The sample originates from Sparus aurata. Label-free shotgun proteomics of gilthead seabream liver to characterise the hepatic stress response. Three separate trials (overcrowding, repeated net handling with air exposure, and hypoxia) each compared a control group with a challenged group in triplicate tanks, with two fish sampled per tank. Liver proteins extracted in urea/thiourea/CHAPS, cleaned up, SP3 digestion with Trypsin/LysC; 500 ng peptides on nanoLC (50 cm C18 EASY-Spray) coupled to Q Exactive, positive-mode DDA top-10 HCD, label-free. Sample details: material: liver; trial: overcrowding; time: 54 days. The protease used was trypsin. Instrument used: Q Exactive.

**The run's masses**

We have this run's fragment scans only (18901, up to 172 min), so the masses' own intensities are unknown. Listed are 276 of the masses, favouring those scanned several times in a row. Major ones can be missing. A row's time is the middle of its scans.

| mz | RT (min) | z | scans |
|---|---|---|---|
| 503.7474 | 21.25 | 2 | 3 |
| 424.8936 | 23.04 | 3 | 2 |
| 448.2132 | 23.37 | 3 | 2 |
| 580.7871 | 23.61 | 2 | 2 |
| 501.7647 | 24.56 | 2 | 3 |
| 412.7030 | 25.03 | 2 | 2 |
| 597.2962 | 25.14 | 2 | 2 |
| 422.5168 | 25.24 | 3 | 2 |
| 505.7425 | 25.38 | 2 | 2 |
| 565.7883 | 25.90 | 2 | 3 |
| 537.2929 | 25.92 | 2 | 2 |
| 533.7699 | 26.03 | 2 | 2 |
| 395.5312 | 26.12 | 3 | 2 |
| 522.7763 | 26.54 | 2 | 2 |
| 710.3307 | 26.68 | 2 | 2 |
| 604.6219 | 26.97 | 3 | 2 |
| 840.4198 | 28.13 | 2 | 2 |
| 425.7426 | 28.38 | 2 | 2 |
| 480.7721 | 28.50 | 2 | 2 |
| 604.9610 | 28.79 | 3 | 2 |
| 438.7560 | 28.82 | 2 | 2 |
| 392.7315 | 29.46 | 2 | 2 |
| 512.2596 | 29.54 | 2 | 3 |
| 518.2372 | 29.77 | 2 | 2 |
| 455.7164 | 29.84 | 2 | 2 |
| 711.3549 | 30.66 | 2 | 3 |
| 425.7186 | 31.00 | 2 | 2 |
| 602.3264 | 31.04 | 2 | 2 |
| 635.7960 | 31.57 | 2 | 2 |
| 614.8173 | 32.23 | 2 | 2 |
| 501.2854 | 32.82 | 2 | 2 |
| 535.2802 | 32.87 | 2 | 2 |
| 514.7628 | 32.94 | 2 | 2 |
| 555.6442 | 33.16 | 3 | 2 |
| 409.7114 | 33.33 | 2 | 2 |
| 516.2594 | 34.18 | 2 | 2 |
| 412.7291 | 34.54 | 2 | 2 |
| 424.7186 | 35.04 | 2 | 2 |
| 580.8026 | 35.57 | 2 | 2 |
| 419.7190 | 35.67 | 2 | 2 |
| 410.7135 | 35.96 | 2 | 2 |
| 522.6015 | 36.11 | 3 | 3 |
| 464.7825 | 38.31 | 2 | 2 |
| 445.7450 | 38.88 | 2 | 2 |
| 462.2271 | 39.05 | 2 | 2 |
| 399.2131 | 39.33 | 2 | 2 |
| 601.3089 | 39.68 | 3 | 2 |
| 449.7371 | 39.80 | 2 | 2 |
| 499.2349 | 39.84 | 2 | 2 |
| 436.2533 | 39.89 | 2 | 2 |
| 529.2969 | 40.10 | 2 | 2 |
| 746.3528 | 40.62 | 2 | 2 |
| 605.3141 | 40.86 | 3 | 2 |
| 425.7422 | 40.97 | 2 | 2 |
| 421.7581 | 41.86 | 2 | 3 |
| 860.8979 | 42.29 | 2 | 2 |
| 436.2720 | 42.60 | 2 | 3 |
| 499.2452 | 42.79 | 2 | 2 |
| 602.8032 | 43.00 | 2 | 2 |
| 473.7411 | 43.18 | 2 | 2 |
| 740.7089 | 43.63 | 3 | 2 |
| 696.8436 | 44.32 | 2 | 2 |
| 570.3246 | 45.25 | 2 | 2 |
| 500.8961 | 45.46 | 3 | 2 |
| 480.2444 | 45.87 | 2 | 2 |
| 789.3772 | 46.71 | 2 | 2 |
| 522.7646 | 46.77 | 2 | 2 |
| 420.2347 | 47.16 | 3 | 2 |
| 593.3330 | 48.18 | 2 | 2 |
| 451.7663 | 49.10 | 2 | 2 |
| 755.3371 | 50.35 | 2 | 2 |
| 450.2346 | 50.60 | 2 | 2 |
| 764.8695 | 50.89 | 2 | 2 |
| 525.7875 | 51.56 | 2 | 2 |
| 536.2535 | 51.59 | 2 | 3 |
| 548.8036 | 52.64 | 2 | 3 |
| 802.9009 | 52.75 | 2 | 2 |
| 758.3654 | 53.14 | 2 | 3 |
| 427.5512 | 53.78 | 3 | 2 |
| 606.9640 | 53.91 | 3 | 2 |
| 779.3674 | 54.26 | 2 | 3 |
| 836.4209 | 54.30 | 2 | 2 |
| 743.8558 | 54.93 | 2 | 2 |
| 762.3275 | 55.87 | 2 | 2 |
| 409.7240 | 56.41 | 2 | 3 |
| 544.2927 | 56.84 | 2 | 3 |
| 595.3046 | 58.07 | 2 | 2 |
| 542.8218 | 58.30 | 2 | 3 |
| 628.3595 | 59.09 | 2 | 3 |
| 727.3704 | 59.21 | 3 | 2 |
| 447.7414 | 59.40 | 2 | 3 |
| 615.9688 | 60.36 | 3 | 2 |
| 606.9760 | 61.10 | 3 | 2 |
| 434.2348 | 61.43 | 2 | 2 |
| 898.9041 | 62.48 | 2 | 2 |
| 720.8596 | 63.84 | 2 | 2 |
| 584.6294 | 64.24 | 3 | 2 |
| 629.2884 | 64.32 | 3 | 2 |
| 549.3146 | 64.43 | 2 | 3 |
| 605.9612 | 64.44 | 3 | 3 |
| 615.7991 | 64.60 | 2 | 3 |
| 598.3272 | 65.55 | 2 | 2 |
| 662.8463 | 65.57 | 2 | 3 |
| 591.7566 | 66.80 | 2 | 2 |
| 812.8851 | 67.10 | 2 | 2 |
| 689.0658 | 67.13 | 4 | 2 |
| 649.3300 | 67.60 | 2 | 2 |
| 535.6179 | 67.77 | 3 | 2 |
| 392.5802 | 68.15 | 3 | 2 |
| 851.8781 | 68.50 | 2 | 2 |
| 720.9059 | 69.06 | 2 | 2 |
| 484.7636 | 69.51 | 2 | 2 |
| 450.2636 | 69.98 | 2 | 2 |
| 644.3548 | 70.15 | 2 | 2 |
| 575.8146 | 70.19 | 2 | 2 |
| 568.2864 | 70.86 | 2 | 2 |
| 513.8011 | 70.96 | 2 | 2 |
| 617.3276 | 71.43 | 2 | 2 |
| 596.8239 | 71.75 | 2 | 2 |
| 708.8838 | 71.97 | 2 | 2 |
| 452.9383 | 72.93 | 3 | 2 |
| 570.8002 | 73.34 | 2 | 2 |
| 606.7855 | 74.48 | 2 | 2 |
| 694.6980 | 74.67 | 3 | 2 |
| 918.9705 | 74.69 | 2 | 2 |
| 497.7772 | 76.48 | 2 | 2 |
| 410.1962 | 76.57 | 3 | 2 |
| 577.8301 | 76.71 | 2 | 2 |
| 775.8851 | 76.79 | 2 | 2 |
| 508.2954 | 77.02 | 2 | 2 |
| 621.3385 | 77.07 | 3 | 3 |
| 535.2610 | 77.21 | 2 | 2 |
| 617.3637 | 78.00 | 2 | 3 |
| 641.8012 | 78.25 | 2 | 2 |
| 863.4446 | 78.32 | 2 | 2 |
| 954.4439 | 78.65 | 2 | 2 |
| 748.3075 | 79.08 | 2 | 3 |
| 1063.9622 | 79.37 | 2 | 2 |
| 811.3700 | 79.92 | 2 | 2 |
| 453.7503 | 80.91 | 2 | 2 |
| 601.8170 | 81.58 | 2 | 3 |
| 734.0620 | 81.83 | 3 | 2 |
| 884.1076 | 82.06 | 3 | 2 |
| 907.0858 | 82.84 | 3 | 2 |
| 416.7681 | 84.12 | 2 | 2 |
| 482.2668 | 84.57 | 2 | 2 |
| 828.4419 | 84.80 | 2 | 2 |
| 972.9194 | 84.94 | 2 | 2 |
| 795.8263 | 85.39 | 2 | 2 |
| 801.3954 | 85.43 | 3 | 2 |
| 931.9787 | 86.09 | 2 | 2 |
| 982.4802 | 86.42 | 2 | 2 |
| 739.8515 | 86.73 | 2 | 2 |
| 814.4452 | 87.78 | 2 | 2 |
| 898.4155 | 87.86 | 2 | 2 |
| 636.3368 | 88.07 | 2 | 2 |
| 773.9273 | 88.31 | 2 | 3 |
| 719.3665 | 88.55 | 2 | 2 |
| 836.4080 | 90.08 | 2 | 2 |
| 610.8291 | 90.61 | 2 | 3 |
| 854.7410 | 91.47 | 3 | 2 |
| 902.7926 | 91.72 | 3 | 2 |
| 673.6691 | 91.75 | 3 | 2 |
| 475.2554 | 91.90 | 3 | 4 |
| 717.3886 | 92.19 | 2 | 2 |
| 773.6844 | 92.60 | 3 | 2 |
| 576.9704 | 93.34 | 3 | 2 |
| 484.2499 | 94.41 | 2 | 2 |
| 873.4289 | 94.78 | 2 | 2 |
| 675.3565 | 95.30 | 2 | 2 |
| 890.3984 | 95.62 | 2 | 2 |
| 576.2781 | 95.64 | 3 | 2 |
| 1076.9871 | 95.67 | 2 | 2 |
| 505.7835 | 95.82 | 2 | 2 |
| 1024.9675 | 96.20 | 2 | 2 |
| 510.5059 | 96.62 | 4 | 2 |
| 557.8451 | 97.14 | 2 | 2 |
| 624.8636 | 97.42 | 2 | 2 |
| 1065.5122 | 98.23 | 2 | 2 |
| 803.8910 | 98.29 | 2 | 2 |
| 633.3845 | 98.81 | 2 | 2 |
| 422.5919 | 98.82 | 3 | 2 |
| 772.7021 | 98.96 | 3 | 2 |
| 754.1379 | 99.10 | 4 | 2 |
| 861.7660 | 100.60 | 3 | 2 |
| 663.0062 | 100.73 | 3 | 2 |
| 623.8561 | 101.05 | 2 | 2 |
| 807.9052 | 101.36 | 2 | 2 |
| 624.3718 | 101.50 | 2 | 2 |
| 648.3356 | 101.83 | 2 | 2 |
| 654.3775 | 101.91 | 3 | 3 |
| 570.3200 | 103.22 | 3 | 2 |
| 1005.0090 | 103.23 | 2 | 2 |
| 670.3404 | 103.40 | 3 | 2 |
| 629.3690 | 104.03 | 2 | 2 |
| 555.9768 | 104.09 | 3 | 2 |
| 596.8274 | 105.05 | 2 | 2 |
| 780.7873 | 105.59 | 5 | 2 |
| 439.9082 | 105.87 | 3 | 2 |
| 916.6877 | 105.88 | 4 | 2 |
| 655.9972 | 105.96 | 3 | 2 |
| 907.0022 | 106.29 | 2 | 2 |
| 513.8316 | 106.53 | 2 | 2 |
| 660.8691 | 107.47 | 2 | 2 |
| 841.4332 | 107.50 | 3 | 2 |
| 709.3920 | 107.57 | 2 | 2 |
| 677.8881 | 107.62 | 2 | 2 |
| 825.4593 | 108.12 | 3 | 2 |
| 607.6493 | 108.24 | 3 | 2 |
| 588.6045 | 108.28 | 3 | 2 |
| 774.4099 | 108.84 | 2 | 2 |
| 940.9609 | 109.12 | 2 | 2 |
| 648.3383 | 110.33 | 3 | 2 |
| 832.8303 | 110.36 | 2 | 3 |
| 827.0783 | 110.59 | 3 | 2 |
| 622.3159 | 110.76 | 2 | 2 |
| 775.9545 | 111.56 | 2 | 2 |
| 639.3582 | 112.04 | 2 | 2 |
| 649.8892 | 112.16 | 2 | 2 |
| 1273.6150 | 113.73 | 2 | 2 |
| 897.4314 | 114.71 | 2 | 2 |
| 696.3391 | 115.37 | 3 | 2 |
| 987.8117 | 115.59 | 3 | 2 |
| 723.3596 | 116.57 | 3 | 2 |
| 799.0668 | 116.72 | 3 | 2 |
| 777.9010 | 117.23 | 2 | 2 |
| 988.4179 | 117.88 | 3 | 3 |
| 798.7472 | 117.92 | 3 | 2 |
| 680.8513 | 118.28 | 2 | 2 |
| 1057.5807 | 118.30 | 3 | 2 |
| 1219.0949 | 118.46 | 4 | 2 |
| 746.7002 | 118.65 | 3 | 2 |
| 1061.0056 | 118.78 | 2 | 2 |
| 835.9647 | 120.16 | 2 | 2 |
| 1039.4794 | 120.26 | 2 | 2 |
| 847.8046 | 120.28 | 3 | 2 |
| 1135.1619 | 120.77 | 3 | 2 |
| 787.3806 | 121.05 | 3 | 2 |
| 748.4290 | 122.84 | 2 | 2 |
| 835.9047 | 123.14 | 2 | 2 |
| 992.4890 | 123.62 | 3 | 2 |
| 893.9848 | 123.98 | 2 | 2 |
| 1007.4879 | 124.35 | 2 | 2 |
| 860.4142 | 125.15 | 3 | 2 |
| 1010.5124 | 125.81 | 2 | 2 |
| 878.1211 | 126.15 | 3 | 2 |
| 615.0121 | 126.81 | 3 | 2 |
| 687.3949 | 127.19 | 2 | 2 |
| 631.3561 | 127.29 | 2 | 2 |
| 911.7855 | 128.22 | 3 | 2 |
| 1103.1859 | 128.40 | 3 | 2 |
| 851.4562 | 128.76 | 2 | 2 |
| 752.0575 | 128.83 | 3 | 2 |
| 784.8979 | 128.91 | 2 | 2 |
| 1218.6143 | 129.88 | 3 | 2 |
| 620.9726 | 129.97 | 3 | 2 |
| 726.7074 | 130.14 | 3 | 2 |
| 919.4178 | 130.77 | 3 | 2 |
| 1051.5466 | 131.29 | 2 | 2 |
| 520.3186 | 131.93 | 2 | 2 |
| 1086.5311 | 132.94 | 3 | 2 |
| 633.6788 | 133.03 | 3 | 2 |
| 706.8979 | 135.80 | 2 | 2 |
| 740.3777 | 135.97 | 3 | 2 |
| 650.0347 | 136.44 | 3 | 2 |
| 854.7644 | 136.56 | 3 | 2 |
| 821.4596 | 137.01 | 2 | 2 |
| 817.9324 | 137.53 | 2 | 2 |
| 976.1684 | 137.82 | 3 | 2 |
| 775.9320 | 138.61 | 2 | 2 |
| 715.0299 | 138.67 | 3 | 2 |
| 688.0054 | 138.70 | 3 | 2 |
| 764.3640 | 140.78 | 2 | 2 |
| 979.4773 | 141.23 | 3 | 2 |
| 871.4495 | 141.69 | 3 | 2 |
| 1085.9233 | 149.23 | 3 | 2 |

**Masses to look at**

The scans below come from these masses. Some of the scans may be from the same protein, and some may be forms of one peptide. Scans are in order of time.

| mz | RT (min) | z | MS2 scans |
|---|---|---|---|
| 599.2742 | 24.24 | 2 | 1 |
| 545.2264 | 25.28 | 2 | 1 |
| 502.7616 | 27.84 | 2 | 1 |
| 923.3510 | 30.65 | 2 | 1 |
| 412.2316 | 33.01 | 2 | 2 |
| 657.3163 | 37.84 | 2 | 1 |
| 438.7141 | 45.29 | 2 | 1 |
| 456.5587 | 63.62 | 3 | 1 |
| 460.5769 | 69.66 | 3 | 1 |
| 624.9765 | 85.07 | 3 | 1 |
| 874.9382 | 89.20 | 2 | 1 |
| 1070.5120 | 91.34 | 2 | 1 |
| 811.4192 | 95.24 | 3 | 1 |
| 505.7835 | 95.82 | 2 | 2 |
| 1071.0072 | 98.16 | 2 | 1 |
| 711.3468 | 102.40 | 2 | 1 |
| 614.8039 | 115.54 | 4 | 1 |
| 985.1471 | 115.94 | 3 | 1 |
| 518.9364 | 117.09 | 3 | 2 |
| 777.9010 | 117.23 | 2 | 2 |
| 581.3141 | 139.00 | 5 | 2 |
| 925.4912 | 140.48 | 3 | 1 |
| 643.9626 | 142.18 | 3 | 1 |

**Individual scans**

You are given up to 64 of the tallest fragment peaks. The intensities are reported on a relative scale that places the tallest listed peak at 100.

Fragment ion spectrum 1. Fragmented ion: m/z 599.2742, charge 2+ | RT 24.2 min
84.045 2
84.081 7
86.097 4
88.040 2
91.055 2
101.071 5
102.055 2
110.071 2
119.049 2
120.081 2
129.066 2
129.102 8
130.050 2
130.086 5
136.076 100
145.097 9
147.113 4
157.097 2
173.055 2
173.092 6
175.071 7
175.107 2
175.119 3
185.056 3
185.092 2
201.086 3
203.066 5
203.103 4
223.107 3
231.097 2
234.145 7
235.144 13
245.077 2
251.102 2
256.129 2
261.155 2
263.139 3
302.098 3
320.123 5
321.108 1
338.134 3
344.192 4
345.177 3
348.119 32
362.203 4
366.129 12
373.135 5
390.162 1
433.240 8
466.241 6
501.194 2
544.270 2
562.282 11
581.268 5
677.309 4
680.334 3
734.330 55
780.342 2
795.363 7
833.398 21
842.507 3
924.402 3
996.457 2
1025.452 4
Peaks accounted for: y1 +R 175.119 | y3 +YQ 466.241 | y4 +D 581.268 | y5 +V 680.334 | y6 +D 795.363 | y7 +E 924.402 | y8 +T 1025.452 | b2 +TA 173.092 | b3-H2O 256.129 | a2 145.097 | imm E-H2O 84.045 | imm D 88.040 | imm Q 101.071 | imm E 102.055 | imm Y 136.076
Peptide call: TATEDVDYQR
Chance of being right: 95%
From: 4-hydroxy-2-oxoglutarate aldolase, mitochondrial (HOGA1, A0A671WT36)

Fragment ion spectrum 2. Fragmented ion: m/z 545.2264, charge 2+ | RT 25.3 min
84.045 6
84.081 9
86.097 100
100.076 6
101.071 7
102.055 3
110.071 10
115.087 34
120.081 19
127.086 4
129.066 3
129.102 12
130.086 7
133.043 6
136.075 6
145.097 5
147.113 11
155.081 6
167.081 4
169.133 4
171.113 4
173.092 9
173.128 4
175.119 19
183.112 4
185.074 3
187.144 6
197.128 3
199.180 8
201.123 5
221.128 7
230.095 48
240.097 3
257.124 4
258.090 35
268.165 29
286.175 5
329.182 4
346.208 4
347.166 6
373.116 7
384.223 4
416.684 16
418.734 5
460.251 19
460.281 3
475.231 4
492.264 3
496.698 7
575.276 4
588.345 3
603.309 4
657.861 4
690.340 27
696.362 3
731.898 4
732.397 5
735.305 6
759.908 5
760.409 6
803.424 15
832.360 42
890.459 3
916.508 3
Peaks accounted for: y1 +R 175.119 | y3 +GD 347.166 | y4 +I 460.251 | y5 +D 575.276 | y6 +C[Carbamidomethyl] 735.305 | y7 +P 832.360 | y7^2 416.684 | y8^2 +C[Carbamidomethyl] 496.698 | b2 +PC[Carbamidomethyl] 258.090 | a2 230.095 | int(IG) 171.113 | int(PC[Carbamidomethyl]D) 373.116 | imm L/I 86.097 | imm C(cam) 133.043
Peptide call: PC[Carbamidomethyl]PC[Carbamidomethyl]DIGDR
Chance of being right: 99%
From: Carboxymethylenebutenolidase homolog (CMBL, A0A671XEN8)

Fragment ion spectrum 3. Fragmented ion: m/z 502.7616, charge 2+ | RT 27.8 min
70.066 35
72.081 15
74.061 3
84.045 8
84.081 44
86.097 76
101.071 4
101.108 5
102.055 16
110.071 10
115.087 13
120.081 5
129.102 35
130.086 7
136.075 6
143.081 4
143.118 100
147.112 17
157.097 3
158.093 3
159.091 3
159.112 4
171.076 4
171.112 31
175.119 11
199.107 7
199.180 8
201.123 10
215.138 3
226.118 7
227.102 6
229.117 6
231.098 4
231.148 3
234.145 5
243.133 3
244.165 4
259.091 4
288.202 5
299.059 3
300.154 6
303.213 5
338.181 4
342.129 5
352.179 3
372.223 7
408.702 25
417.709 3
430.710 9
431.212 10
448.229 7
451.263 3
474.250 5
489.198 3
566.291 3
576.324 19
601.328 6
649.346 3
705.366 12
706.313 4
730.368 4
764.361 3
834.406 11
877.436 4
Peaks accounted for: y1 +K 147.112 | y2 +R 303.213 | y4 +SW 576.324 | y5 +E 705.366 | y6 +E 834.406 | y6^2 417.709 | y7^2 +L 474.250 | b2 +GL 171.112 | b3 +E 300.154 | y1-H2O 129.102 | y1-NH3 130.086 | y6-H2O^2 408.702 | a2 143.118 | int(LE-CO) 215.138 | int(EE-CO) 231.098 | int(LE) 243.133 | int(EE) 259.091 | imm E-H2O 84.045 | imm K-NH3 84.081 | imm L/I 86.097 | imm K 101.108 | imm E 102.055 | imm W 159.091
Peptide call: GLEESWRK
Chance of being right: 98%
From: Alanine--glyoxylate aminotransferase (AGXT, A0A671UVS9)

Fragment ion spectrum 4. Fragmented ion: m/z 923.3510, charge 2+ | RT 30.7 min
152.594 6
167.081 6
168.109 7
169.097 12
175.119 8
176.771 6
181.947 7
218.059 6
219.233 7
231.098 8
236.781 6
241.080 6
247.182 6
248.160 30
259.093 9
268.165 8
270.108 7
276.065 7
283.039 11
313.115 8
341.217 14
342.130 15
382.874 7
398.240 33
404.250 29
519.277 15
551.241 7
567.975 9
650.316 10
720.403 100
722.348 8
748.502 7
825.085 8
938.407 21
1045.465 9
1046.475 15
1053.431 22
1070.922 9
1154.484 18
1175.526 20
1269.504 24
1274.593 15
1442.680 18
Peaks accounted for: y2 +TK 248.160 | y4 +GV 404.250 | y5 +D 519.277 | y6 +M 650.316 | y8 +C[Carbamidomethyl]Q 938.407 | y9 +D 1053.431 | y10 +T 1154.484 | y11 +D 1269.504 | b2 +EE 259.093 | b2-H2O 241.080 | b3-H2O 342.130 | a2 231.098
Peptide call: EETGC[Carbamidomethyl]DTDC[Carbamidomethyl]QMDGVTK
Chance of being right: 99%
From: Selenoprotein J (A0A671UJ02)

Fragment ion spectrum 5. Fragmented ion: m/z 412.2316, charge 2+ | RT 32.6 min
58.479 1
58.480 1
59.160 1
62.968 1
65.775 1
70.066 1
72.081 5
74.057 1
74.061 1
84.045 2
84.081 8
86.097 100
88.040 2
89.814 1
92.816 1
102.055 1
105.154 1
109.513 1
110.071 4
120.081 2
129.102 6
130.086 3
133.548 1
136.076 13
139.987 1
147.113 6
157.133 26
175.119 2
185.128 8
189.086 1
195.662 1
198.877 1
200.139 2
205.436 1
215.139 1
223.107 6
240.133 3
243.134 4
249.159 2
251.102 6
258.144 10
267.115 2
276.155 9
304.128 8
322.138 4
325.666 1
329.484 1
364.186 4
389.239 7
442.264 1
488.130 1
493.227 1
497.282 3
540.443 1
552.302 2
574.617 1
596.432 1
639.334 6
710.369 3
Peaks accounted for: y1 +K 147.113 | y2 +E 276.155 | y3 +L 389.239 | y4 +Y 552.302 | y5 +S 639.334 | y6 +A 710.369 | b2 +LA 185.128 | y1-H2O 129.102 | y1-NH3 130.086 | y2-H2O 258.144 | a2 157.133 | int(LE-CO) 215.139 | int(SY-CO) 223.107 | int(LE) 243.134 | int(SY) 251.102 | int(ASY-H2O) 304.128 | int(ASY) 322.138 | int(SYL) 364.186 | int(SYLE) 493.227 | imm E-H2O 84.045 | imm K-NH3 84.081 | imm L/I 86.097 | imm E 102.055 | imm Y 136.076
Peptide call: LASYLEK
Chance of being right: 90%
From: Keratin 15 (krt94, A0A671TYG4) (or a close relative)

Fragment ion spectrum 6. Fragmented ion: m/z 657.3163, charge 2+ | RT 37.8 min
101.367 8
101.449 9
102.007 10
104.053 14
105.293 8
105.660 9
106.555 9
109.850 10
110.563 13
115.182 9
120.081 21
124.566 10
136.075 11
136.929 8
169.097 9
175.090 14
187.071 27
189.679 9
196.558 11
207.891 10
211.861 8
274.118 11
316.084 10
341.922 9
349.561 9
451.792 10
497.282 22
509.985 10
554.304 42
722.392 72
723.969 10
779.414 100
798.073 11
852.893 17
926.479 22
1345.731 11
Peaks accounted for: y5 497.282 | y6 +G 554.304 | y8 +PA 722.392 | y9 +G 779.414 | y10 +F 926.479 | b2 +GE 187.071 | int(PA) 169.097 | imm F 120.081
Peptide call: GEGGSFGPAGPAGPR
Chance of being right: 90%
From: Collagen, type I, alpha 2 (COL1A2, A0A671TPX8)

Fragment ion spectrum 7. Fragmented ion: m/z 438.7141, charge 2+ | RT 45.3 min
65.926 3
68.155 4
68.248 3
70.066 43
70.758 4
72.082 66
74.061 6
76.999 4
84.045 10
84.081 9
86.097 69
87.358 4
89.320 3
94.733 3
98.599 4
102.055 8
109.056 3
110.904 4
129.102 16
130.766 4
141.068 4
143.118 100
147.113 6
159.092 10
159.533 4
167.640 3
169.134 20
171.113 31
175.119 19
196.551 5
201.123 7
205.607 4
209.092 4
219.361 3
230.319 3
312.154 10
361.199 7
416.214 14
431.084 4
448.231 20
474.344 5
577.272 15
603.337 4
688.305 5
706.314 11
Against scan 3, this peptide measures about 128.10 Da lighter. Recurring here: that scan's b2. Moved by the same mass: that scan's y2 to 175.119 (y1 here), y4 to 448.231 (y3 here), y5 to 577.272 (y4 here), y6 to 706.314 (y5 here).
Peaks accounted for: y1 +R 175.119 | y2 +W 361.199 | y3 +S 448.231 | y4 +E 577.272 | y5 +E 706.314 | b2 +GL 171.113 | y5-H2O 688.305 | a2 143.118 | imm E-H2O 84.045 | imm L/I 86.097 | imm E 102.055 | imm W 159.092
Peptide call: GLEESWR
Chance of being right: 99%
From: Alanine--glyoxylate aminotransferase (AGXT, A0A671UVS9)

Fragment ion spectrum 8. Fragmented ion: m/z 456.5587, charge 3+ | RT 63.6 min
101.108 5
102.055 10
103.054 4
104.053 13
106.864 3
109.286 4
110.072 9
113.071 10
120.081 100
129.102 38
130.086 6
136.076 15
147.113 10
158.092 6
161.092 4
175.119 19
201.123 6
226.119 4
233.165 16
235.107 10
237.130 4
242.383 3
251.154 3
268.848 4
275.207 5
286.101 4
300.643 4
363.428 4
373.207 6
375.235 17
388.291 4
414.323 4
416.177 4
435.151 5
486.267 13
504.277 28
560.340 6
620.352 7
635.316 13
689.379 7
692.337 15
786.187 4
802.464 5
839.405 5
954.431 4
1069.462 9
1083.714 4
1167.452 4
Peaks accounted for: y1 +R 175.119 | y3 +SL 375.235 | y4 +E 504.277 | y5 +M 635.316 | y6 +G 692.337 | y7 +F 839.405 | y8 +D 954.431 | y9 +D 1069.462 | y1-NH3 158.092 | y4-H2O 486.267 | int(SL) 201.123 | int(GKDD) 416.177 | int(DDFG) 435.151 | imm K 101.108 | imm E 102.055 | imm M 104.053 | imm F 120.081
Peptide call: IGKDDFGMESLR
Chance of being right: 99%
From: Alpha-aminoadipic semialdehyde synthase, mitochondrial (AASS, A0A671V066)

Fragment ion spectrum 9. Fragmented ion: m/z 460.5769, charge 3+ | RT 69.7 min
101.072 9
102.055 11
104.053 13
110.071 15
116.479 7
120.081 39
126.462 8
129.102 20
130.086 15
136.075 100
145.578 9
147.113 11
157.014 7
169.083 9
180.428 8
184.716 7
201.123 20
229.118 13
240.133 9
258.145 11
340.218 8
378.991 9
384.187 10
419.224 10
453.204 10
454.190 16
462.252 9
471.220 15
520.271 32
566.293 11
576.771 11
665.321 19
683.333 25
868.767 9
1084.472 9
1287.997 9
Peaks accounted for: y1 +K 147.113 | y4 +GSQ 419.224 | y5 +T 520.271 | y6 +Y 683.333 | b4 471.220 | y1-H2O 129.102 | y1-NH3 130.086 | y2-NH3 258.145 | y6-H2O 665.321 | b4-H2O 453.204 | b4-NH3 454.190 | b5-H2O 566.293 | a1 101.072 | int(ID-CO) 201.123 | int(ID) 229.118 | imm Y 136.075
Peptide call: QNIDILYTGSQK
Chance of being right: 90%
From: Alanine--glyoxylate aminotransferase (AGXT, A0A671UVS9)

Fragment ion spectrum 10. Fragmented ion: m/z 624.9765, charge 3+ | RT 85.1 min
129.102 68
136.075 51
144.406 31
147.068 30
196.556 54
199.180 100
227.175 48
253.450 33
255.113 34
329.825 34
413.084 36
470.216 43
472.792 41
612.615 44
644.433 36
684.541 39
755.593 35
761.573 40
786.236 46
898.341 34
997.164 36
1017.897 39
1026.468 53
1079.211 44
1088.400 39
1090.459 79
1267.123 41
Peaks accounted for: y9 1090.459 | b2 +IL 227.175 | y1-H2O 129.102 | y9-CH4SO 1026.468 | a2 199.180
Peptide call: ILLENVTPGM[Oxidation]EHNFDK
Chance of being right: 60%
From: Metalloendopeptidase (LOC115586110, A0A671XG76), if the peptide is right

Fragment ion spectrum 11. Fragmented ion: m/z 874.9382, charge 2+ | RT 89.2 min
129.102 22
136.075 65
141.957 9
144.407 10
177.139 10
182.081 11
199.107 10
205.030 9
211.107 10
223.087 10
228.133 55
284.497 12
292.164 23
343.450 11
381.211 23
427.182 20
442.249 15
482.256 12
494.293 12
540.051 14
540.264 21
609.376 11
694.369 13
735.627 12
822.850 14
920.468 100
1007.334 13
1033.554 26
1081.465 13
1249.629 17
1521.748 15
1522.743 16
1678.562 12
Peaks accounted for: y3 +FSK 381.211 | y4 +I 494.293 | y6 +AE 694.369 | y8 +PE 920.468 | y9 +L 1033.554 | y11 +SE 1249.629 | y14 +ASN 1521.748 | b2 +VQ 228.133 | y1-H2O 129.102 | b2-NH3 211.107 | int(PEAE) 427.182 | int(PEAEI) 540.264 | y14 iso1 1522.743
Peptide call: VQASNSELPEAEIFSK
Chance of being right: 90%
From: Aromatic-L-amino-acid decarboxylase (DDC, A0A671XEJ5)

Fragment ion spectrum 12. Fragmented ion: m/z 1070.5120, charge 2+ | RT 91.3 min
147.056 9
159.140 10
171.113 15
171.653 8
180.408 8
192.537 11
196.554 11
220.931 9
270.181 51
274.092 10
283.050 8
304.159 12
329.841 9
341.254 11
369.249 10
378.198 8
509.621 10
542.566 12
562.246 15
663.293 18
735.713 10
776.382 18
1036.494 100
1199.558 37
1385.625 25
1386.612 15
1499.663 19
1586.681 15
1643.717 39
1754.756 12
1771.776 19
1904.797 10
Peaks accounted for: y2 +ER 304.159 | y4 +EE 562.246 | y5 +T 663.293 | y6 +L 776.382 | y8 +PY 1036.494 | y9 +Y 1199.558 | y11 +GE 1385.625 | y12 +N 1499.663 | y14 +GS 1643.717 | y15 +Q 1771.776 | b2 +GL 171.113 | b3 +V 270.181 | b4 +V 369.249 | y15-NH3 1754.756 | a4 341.254
Peptide call: GLVVQGSNGEYPYLTEEER
Chance of being right: 99%
From: 4-hydroxy-2-oxoglutarate aldolase, mitochondrial (HOGA1, A0A671WT36)

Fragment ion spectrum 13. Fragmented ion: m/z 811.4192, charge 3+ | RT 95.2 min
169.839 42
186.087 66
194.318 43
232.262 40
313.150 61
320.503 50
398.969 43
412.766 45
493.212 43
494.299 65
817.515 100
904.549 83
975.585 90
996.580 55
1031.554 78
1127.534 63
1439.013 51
Peaks accounted for: y4 494.299 | y7 +PII 817.515 | y8 +S 904.549 | y9 +A 975.585 | b2 +NA 186.087
Peptide call: NADALQDRDASATQASPIITVFK
Chance of being right: 60%
From: Translin-associated protein X (TSNAX, A0A671VLK0), if the peptide is right

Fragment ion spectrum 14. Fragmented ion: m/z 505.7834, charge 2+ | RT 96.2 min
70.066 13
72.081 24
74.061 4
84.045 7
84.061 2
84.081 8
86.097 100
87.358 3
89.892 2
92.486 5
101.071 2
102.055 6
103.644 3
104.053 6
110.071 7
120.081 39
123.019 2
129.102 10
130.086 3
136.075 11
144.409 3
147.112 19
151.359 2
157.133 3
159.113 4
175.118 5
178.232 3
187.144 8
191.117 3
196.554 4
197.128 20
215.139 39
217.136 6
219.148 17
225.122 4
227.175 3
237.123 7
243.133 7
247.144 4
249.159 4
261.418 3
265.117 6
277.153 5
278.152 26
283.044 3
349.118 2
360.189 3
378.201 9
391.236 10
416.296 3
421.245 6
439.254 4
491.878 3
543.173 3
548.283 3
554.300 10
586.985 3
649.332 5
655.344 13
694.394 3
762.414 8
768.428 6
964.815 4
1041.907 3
Peaks accounted for: y1 +K 147.112 | y2 +M 278.152 | y3 +I 391.236 | y4 +Y 554.300 | y5 +T 655.344 | y6 +L 768.428 | b2 +EL 243.133 | y1-H2O 129.102 | y1-NH3 130.086 | b2-H2O 225.122 | b4-H2O 439.254 | a1 102.055 | a2 215.139 | int(LL) 227.175 | int(TY-CO) 237.123 | int(YI-CO) 249.159 | int(TY) 265.117 | int(YI) 277.153 | int(LTY-H2O) 360.189 | int(LTY) 378.201 | imm T 74.061 | imm E-H2O 84.045 | imm K-NH3 84.081 | imm L/I 86.097 | imm M 104.053 | imm Y 136.075
Peptide call: ELLTYIMK
Chance of being right: 99%
From: Alanine--glyoxylate aminotransferase (AGXT, A0A671UVS9)

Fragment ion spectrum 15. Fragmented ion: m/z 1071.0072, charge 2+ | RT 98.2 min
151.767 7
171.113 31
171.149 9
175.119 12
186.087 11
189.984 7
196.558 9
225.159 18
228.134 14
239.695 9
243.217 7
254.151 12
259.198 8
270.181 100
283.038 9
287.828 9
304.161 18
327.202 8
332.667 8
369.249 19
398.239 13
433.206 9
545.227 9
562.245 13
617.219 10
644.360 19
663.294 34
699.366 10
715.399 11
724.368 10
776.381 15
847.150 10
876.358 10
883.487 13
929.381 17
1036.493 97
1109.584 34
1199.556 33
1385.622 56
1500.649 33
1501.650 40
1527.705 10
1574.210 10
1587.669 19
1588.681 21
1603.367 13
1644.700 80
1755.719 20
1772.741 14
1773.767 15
Compared with scan 12, this peptide measures about 0.99 Da heavier. Shared peaks include that scan's b4, y2, y4, y5, y6, y8, y9 and y11. Shifted by that mass: scan 12's y12 to 1500.649, y14 to 1644.700.
Peaks accounted for: y1 +R 175.119 | y2 +E 304.161 | y3 +E 433.206 | y4 +E 562.245 | y5 +T 663.294 | y6 +L 776.381 | y8 +PY 1036.493 | y9 +Y 1199.556 | y11 +GE 1385.622 | y12 +N[Deamidated] 1500.649 | y13 +S 1587.669 | y14 +G 1644.700 | b2 +GL 171.113 | b3 +V 270.181 | b4 +V 369.249 | y15-NH3 1755.719 | int(QG) 186.087 | int(VQ) 228.134 | int(VVQ) 327.202 | y12 iso1 1501.650 | y13 iso1 1588.681
Peptide call: GLVVQGSN[Deamidated]GEYPYLTEEER
Chance of being right: 99%
From: 4-hydroxy-2-oxoglutarate aldolase, mitochondrial (HOGA1, A0A671WT36)

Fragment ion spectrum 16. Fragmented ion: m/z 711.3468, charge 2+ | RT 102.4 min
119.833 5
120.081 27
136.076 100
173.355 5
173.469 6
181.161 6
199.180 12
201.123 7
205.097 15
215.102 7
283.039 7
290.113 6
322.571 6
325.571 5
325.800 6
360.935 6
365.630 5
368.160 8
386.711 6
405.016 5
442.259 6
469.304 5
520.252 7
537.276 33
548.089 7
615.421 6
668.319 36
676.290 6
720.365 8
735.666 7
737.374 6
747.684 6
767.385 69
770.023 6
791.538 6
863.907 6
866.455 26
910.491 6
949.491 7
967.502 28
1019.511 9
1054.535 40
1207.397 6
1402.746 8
Peaks accounted for: y5 537.276 | y6 +M 668.319 | y7 +V 767.385 | y8 +V 866.455 | y9 +T 967.502 | y10 +S 1054.535 | b2 +FG 205.097 | b3 +Y 368.160 | y5-NH3 520.252 | y9-H2O 949.491 | int(TV) 201.123 | imm F 120.081 | imm Y 136.076
Peptide call: FGYSTVVMGASFR
Chance of being right: 99%
From: Transaldolase (TALDO1, A0A671TRA6)

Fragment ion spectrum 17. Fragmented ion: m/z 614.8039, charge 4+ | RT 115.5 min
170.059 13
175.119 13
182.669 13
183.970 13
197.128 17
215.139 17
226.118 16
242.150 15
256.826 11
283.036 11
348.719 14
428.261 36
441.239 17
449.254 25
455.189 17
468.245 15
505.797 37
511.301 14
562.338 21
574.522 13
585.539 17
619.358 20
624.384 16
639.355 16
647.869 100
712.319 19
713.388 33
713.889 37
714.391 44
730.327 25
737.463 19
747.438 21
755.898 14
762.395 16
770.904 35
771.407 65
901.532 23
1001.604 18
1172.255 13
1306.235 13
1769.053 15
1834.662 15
Peaks accounted for: y1 +R 175.119 | y7^2 449.254 | y8^2 +I 505.797 | y9^2 +I 562.338 | y10^2 +N 619.358 | y11^2 +G 647.869 | y12^2 +M 713.388 | y13^2 +D 770.904 | b6 730.327 | y11-NH3^2 639.355 | y13-NH3^2 762.395 | b4-H2O 468.245 | b6-H2O 712.319 | a2 215.139 | y12^2 iso1 713.889 | y12^2 iso2 714.391 | y13^2 iso1 771.407
Peptide call: ELKDEDWDMGNIIHTLTNRR
Chance of being right: 90%
From: 1,4-alpha-glucan branching enzyme (GBE1, A0A671V463)

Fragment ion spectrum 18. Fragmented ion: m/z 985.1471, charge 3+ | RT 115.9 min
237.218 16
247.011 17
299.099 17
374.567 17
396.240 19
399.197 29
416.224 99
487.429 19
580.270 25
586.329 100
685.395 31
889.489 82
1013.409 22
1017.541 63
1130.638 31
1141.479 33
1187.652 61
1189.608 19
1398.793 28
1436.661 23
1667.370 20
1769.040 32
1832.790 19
Peaks accounted for: y4 416.224 | y6 +GL 586.329 | y7 +V 685.395 | y9 +GF 889.489 | y10 +Q 1017.541 | y11 +L 1130.638 | y12 +G 1187.652 | b12 1013.409 | b14 +GA 1141.479 | y4-NH3 399.197
Peptide call: GSSGESGPP[Oxidation]GPSGAP[Oxidation]GTSGPLGLQGFVGLP[Oxidation]GAR
Chance of being right: 30%
From: Collagen, type I, alpha 2 (COL1A2, A0A671TPX8), if the peptide is right

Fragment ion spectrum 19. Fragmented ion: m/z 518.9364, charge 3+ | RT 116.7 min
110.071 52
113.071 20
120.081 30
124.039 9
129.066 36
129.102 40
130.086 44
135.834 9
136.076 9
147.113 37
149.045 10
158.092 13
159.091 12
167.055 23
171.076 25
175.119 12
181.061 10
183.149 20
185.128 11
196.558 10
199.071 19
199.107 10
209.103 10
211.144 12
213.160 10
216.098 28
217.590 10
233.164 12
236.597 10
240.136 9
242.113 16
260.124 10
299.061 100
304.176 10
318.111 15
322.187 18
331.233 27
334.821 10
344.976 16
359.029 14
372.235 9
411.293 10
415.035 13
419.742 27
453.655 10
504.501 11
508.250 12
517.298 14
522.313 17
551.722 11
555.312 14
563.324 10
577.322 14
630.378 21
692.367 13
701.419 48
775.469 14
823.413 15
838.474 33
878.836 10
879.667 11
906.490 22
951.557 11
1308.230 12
Peaks accounted for: y1 +K 147.113 | y3 +AL 331.233 | y5 +AD 517.298 | y6 +L 630.378 | y7 +A 701.419 | y8 +H 838.474 | y8^2 419.742 | y9 +L 951.557 | y11^2 +MA 577.322 | b2 +TN 216.098 | y1-H2O 129.102 | y1-NH3 130.086 | b2-NH3 199.071 | int(ADM) 318.111 | int(ALH) 322.187 | imm H 110.071
Peptide call: TNADMALHALADALK
Chance of being right: 99%
From: Alanine--glyoxylate aminotransferase (AGXT, A0A671UVS9)

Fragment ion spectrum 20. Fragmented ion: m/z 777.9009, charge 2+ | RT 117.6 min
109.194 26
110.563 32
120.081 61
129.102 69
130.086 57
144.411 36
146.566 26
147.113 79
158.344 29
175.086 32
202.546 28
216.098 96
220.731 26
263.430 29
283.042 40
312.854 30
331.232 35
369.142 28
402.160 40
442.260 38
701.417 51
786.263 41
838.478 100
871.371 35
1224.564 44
The same neutral mass as scan 19, at another charge. Shared peaks include scan 19's b2, y1, y3, y7 and y8.
Peaks accounted for: y1 +K 147.113 | y3 +AL 331.232 | y7 701.417 | y8 +H 838.478 | b2 +TN 216.098 | b4 +AD 402.160 | b12 1224.564 | y1-H2O 129.102 | y1-NH3 130.086
Peptide call: TNADMALHALADALK
Chance of being right: 90%
From: Alanine--glyoxylate aminotransferase (AGXT, A0A671UVS9)

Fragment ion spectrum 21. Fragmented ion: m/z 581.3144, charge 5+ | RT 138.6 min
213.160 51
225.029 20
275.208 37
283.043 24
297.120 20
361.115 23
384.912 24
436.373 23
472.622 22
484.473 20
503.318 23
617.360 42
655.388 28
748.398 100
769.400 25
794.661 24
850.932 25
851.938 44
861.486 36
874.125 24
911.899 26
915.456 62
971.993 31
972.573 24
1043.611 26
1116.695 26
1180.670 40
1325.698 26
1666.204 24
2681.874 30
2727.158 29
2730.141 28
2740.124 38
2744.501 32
Peaks accounted for: y2 +KK 275.208 | y4 +DI 503.318 | y5 +N 617.360 | y6 +M 748.398 | y7 +I 861.486 | b2 +VL 213.160 | int(MND) 361.115
Peptide call: VLAAGGRPIIGHLHPEMYEIMNDIKK
Chance of being right: 60%
From: Alanine--glyoxylate aminotransferase (AGXT, A0A671UVS9), if the peptide is right

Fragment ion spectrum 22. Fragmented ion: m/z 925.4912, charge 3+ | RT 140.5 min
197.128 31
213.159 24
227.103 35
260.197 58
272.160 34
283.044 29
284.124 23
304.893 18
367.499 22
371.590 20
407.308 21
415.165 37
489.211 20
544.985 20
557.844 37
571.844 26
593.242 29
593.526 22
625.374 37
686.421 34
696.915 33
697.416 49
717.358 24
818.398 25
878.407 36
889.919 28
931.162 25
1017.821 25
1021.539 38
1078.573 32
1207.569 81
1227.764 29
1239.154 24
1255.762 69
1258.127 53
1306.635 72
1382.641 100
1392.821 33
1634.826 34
Peaks accounted for: y2 +IK 260.197 | y11 1382.641 | b2 +VL 213.159 | b7 625.374 | b12^2 571.844 | b13 +L 1255.762 | b14 +H 1392.821 | b14^2 696.915 | b19^2 1021.539 | b23^2 1258.127 | a13 1227.764 | b14^2 iso1 697.416
Peptide call: VLAAGGRPIIGHLHPEMYEIMNDIK
Chance of being right: 90%
From: Alanine--glyoxylate aminotransferase (AGXT, A0A671UVS9)

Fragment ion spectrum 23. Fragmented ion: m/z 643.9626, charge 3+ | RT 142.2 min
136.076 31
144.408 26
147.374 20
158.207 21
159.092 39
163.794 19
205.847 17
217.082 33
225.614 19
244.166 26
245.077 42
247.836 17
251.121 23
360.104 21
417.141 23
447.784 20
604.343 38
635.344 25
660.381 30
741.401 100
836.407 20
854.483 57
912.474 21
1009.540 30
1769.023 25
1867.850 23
Peaks accounted for: y5 604.343 | y6 +H 741.401 | y7 +I 854.483 | y11^2 635.344 | b2 +DE 245.077 | b3 +D 360.104 | a2 217.082 | int(DWD) 417.141 | imm W 159.092
Peptide call: DEDWDMGNIIHTLTNR
Chance of being right: 90%
From: 1,4-alpha-glucan branching enzyme (GBE1, A0A671V463)

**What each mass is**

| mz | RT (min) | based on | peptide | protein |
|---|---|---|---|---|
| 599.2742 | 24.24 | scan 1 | TATEDVDYQR | HOGA1 |
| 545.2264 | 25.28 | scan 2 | PC[Carbamidomethyl]PC[Carbamidomethyl]DIGDR | CMBL |
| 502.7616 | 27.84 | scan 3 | GLEESWRK | AGXT |
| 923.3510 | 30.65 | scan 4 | EETGC[Carbamidomethyl]DTDC[Carbamidomethyl]QMDGVTK | Selenoprotein J (A0A671UJ02) |
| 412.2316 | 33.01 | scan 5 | LASYLEK | krt94 (or a close relative) |
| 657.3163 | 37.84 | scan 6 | GEGGSFGPAGPAGPR | COL1A2 |
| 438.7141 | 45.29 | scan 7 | GLEESWR | AGXT |
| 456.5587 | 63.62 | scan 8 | IGKDDFGMESLR | AASS |
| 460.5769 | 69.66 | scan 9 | QNIDILYTGSQK | AGXT |
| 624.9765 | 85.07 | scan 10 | ILLENVTPGM[Oxidation]EHNFDK (uncertain) | Metalloendopeptidase (A0A671XG76), if the peptide is right |
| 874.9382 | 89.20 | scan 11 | VQASNSELPEAEIFSK | DDC |
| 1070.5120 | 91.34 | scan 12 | GLVVQGSNGEYPYLTEEER | HOGA1 |
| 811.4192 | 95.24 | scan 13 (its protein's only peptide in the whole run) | NADALQDRDASATQASPIITVFK (uncertain) | TSNAX, if the peptide is right (rests on one peptide) |
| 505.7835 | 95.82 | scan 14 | ELLTYIMK | AGXT |
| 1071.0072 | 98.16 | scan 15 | GLVVQGSN[Deamidated]GEYPYLTEEER | HOGA1 |
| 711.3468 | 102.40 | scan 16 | FGYSTVVMGASFR | TALDO1 |
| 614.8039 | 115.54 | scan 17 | ELKDEDWDMGNIIHTLTNRR | GBE1 |
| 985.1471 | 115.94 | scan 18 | GSSGESGPP[Oxidation]GPSGAP[Oxidation]GTSGPLGLQGFVGLP[Oxidation]GAR (only a guess) | COL1A2, if the peptide is right |
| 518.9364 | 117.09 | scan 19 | TNADMALHALADALK | AGXT |
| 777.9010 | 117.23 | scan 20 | TNADMALHALADALK | AGXT |
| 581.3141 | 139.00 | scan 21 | VLAAGGRPIIGHLHPEMYEIMNDIKK (uncertain) | AGXT, if the peptide is right |
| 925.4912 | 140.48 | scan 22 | VLAAGGRPIIGHLHPEMYEIMNDIK | AGXT |
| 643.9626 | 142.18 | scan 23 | DEDWDMGNIIHTLTNR | GBE1 |

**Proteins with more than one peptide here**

- Scans 1, 12 and 15: 2 peptides of 4-hydroxy-2-oxoglutarate aldolase, mitochondrial (HOGA1, A0A671WT36). These scans cover residues 48-57 and 72-90 of its 328 residues.
- Scans 3, 7, 9, 14, 19, 20 and 22: 6 peptides of Alanine--glyoxylate aminotransferase (AGXT, A0A671UVS9). These scans cover residues 133-157, 294-305, 380-387, 431-438 and 468-482 of its 489 residues. Scan 21 may belong here too.
- Scans 17 and 23: 2 peptides of 1,4-alpha-glucan branching enzyme (GBE1, A0A671V463). These scans cover residues 434-453 of its 689 residues.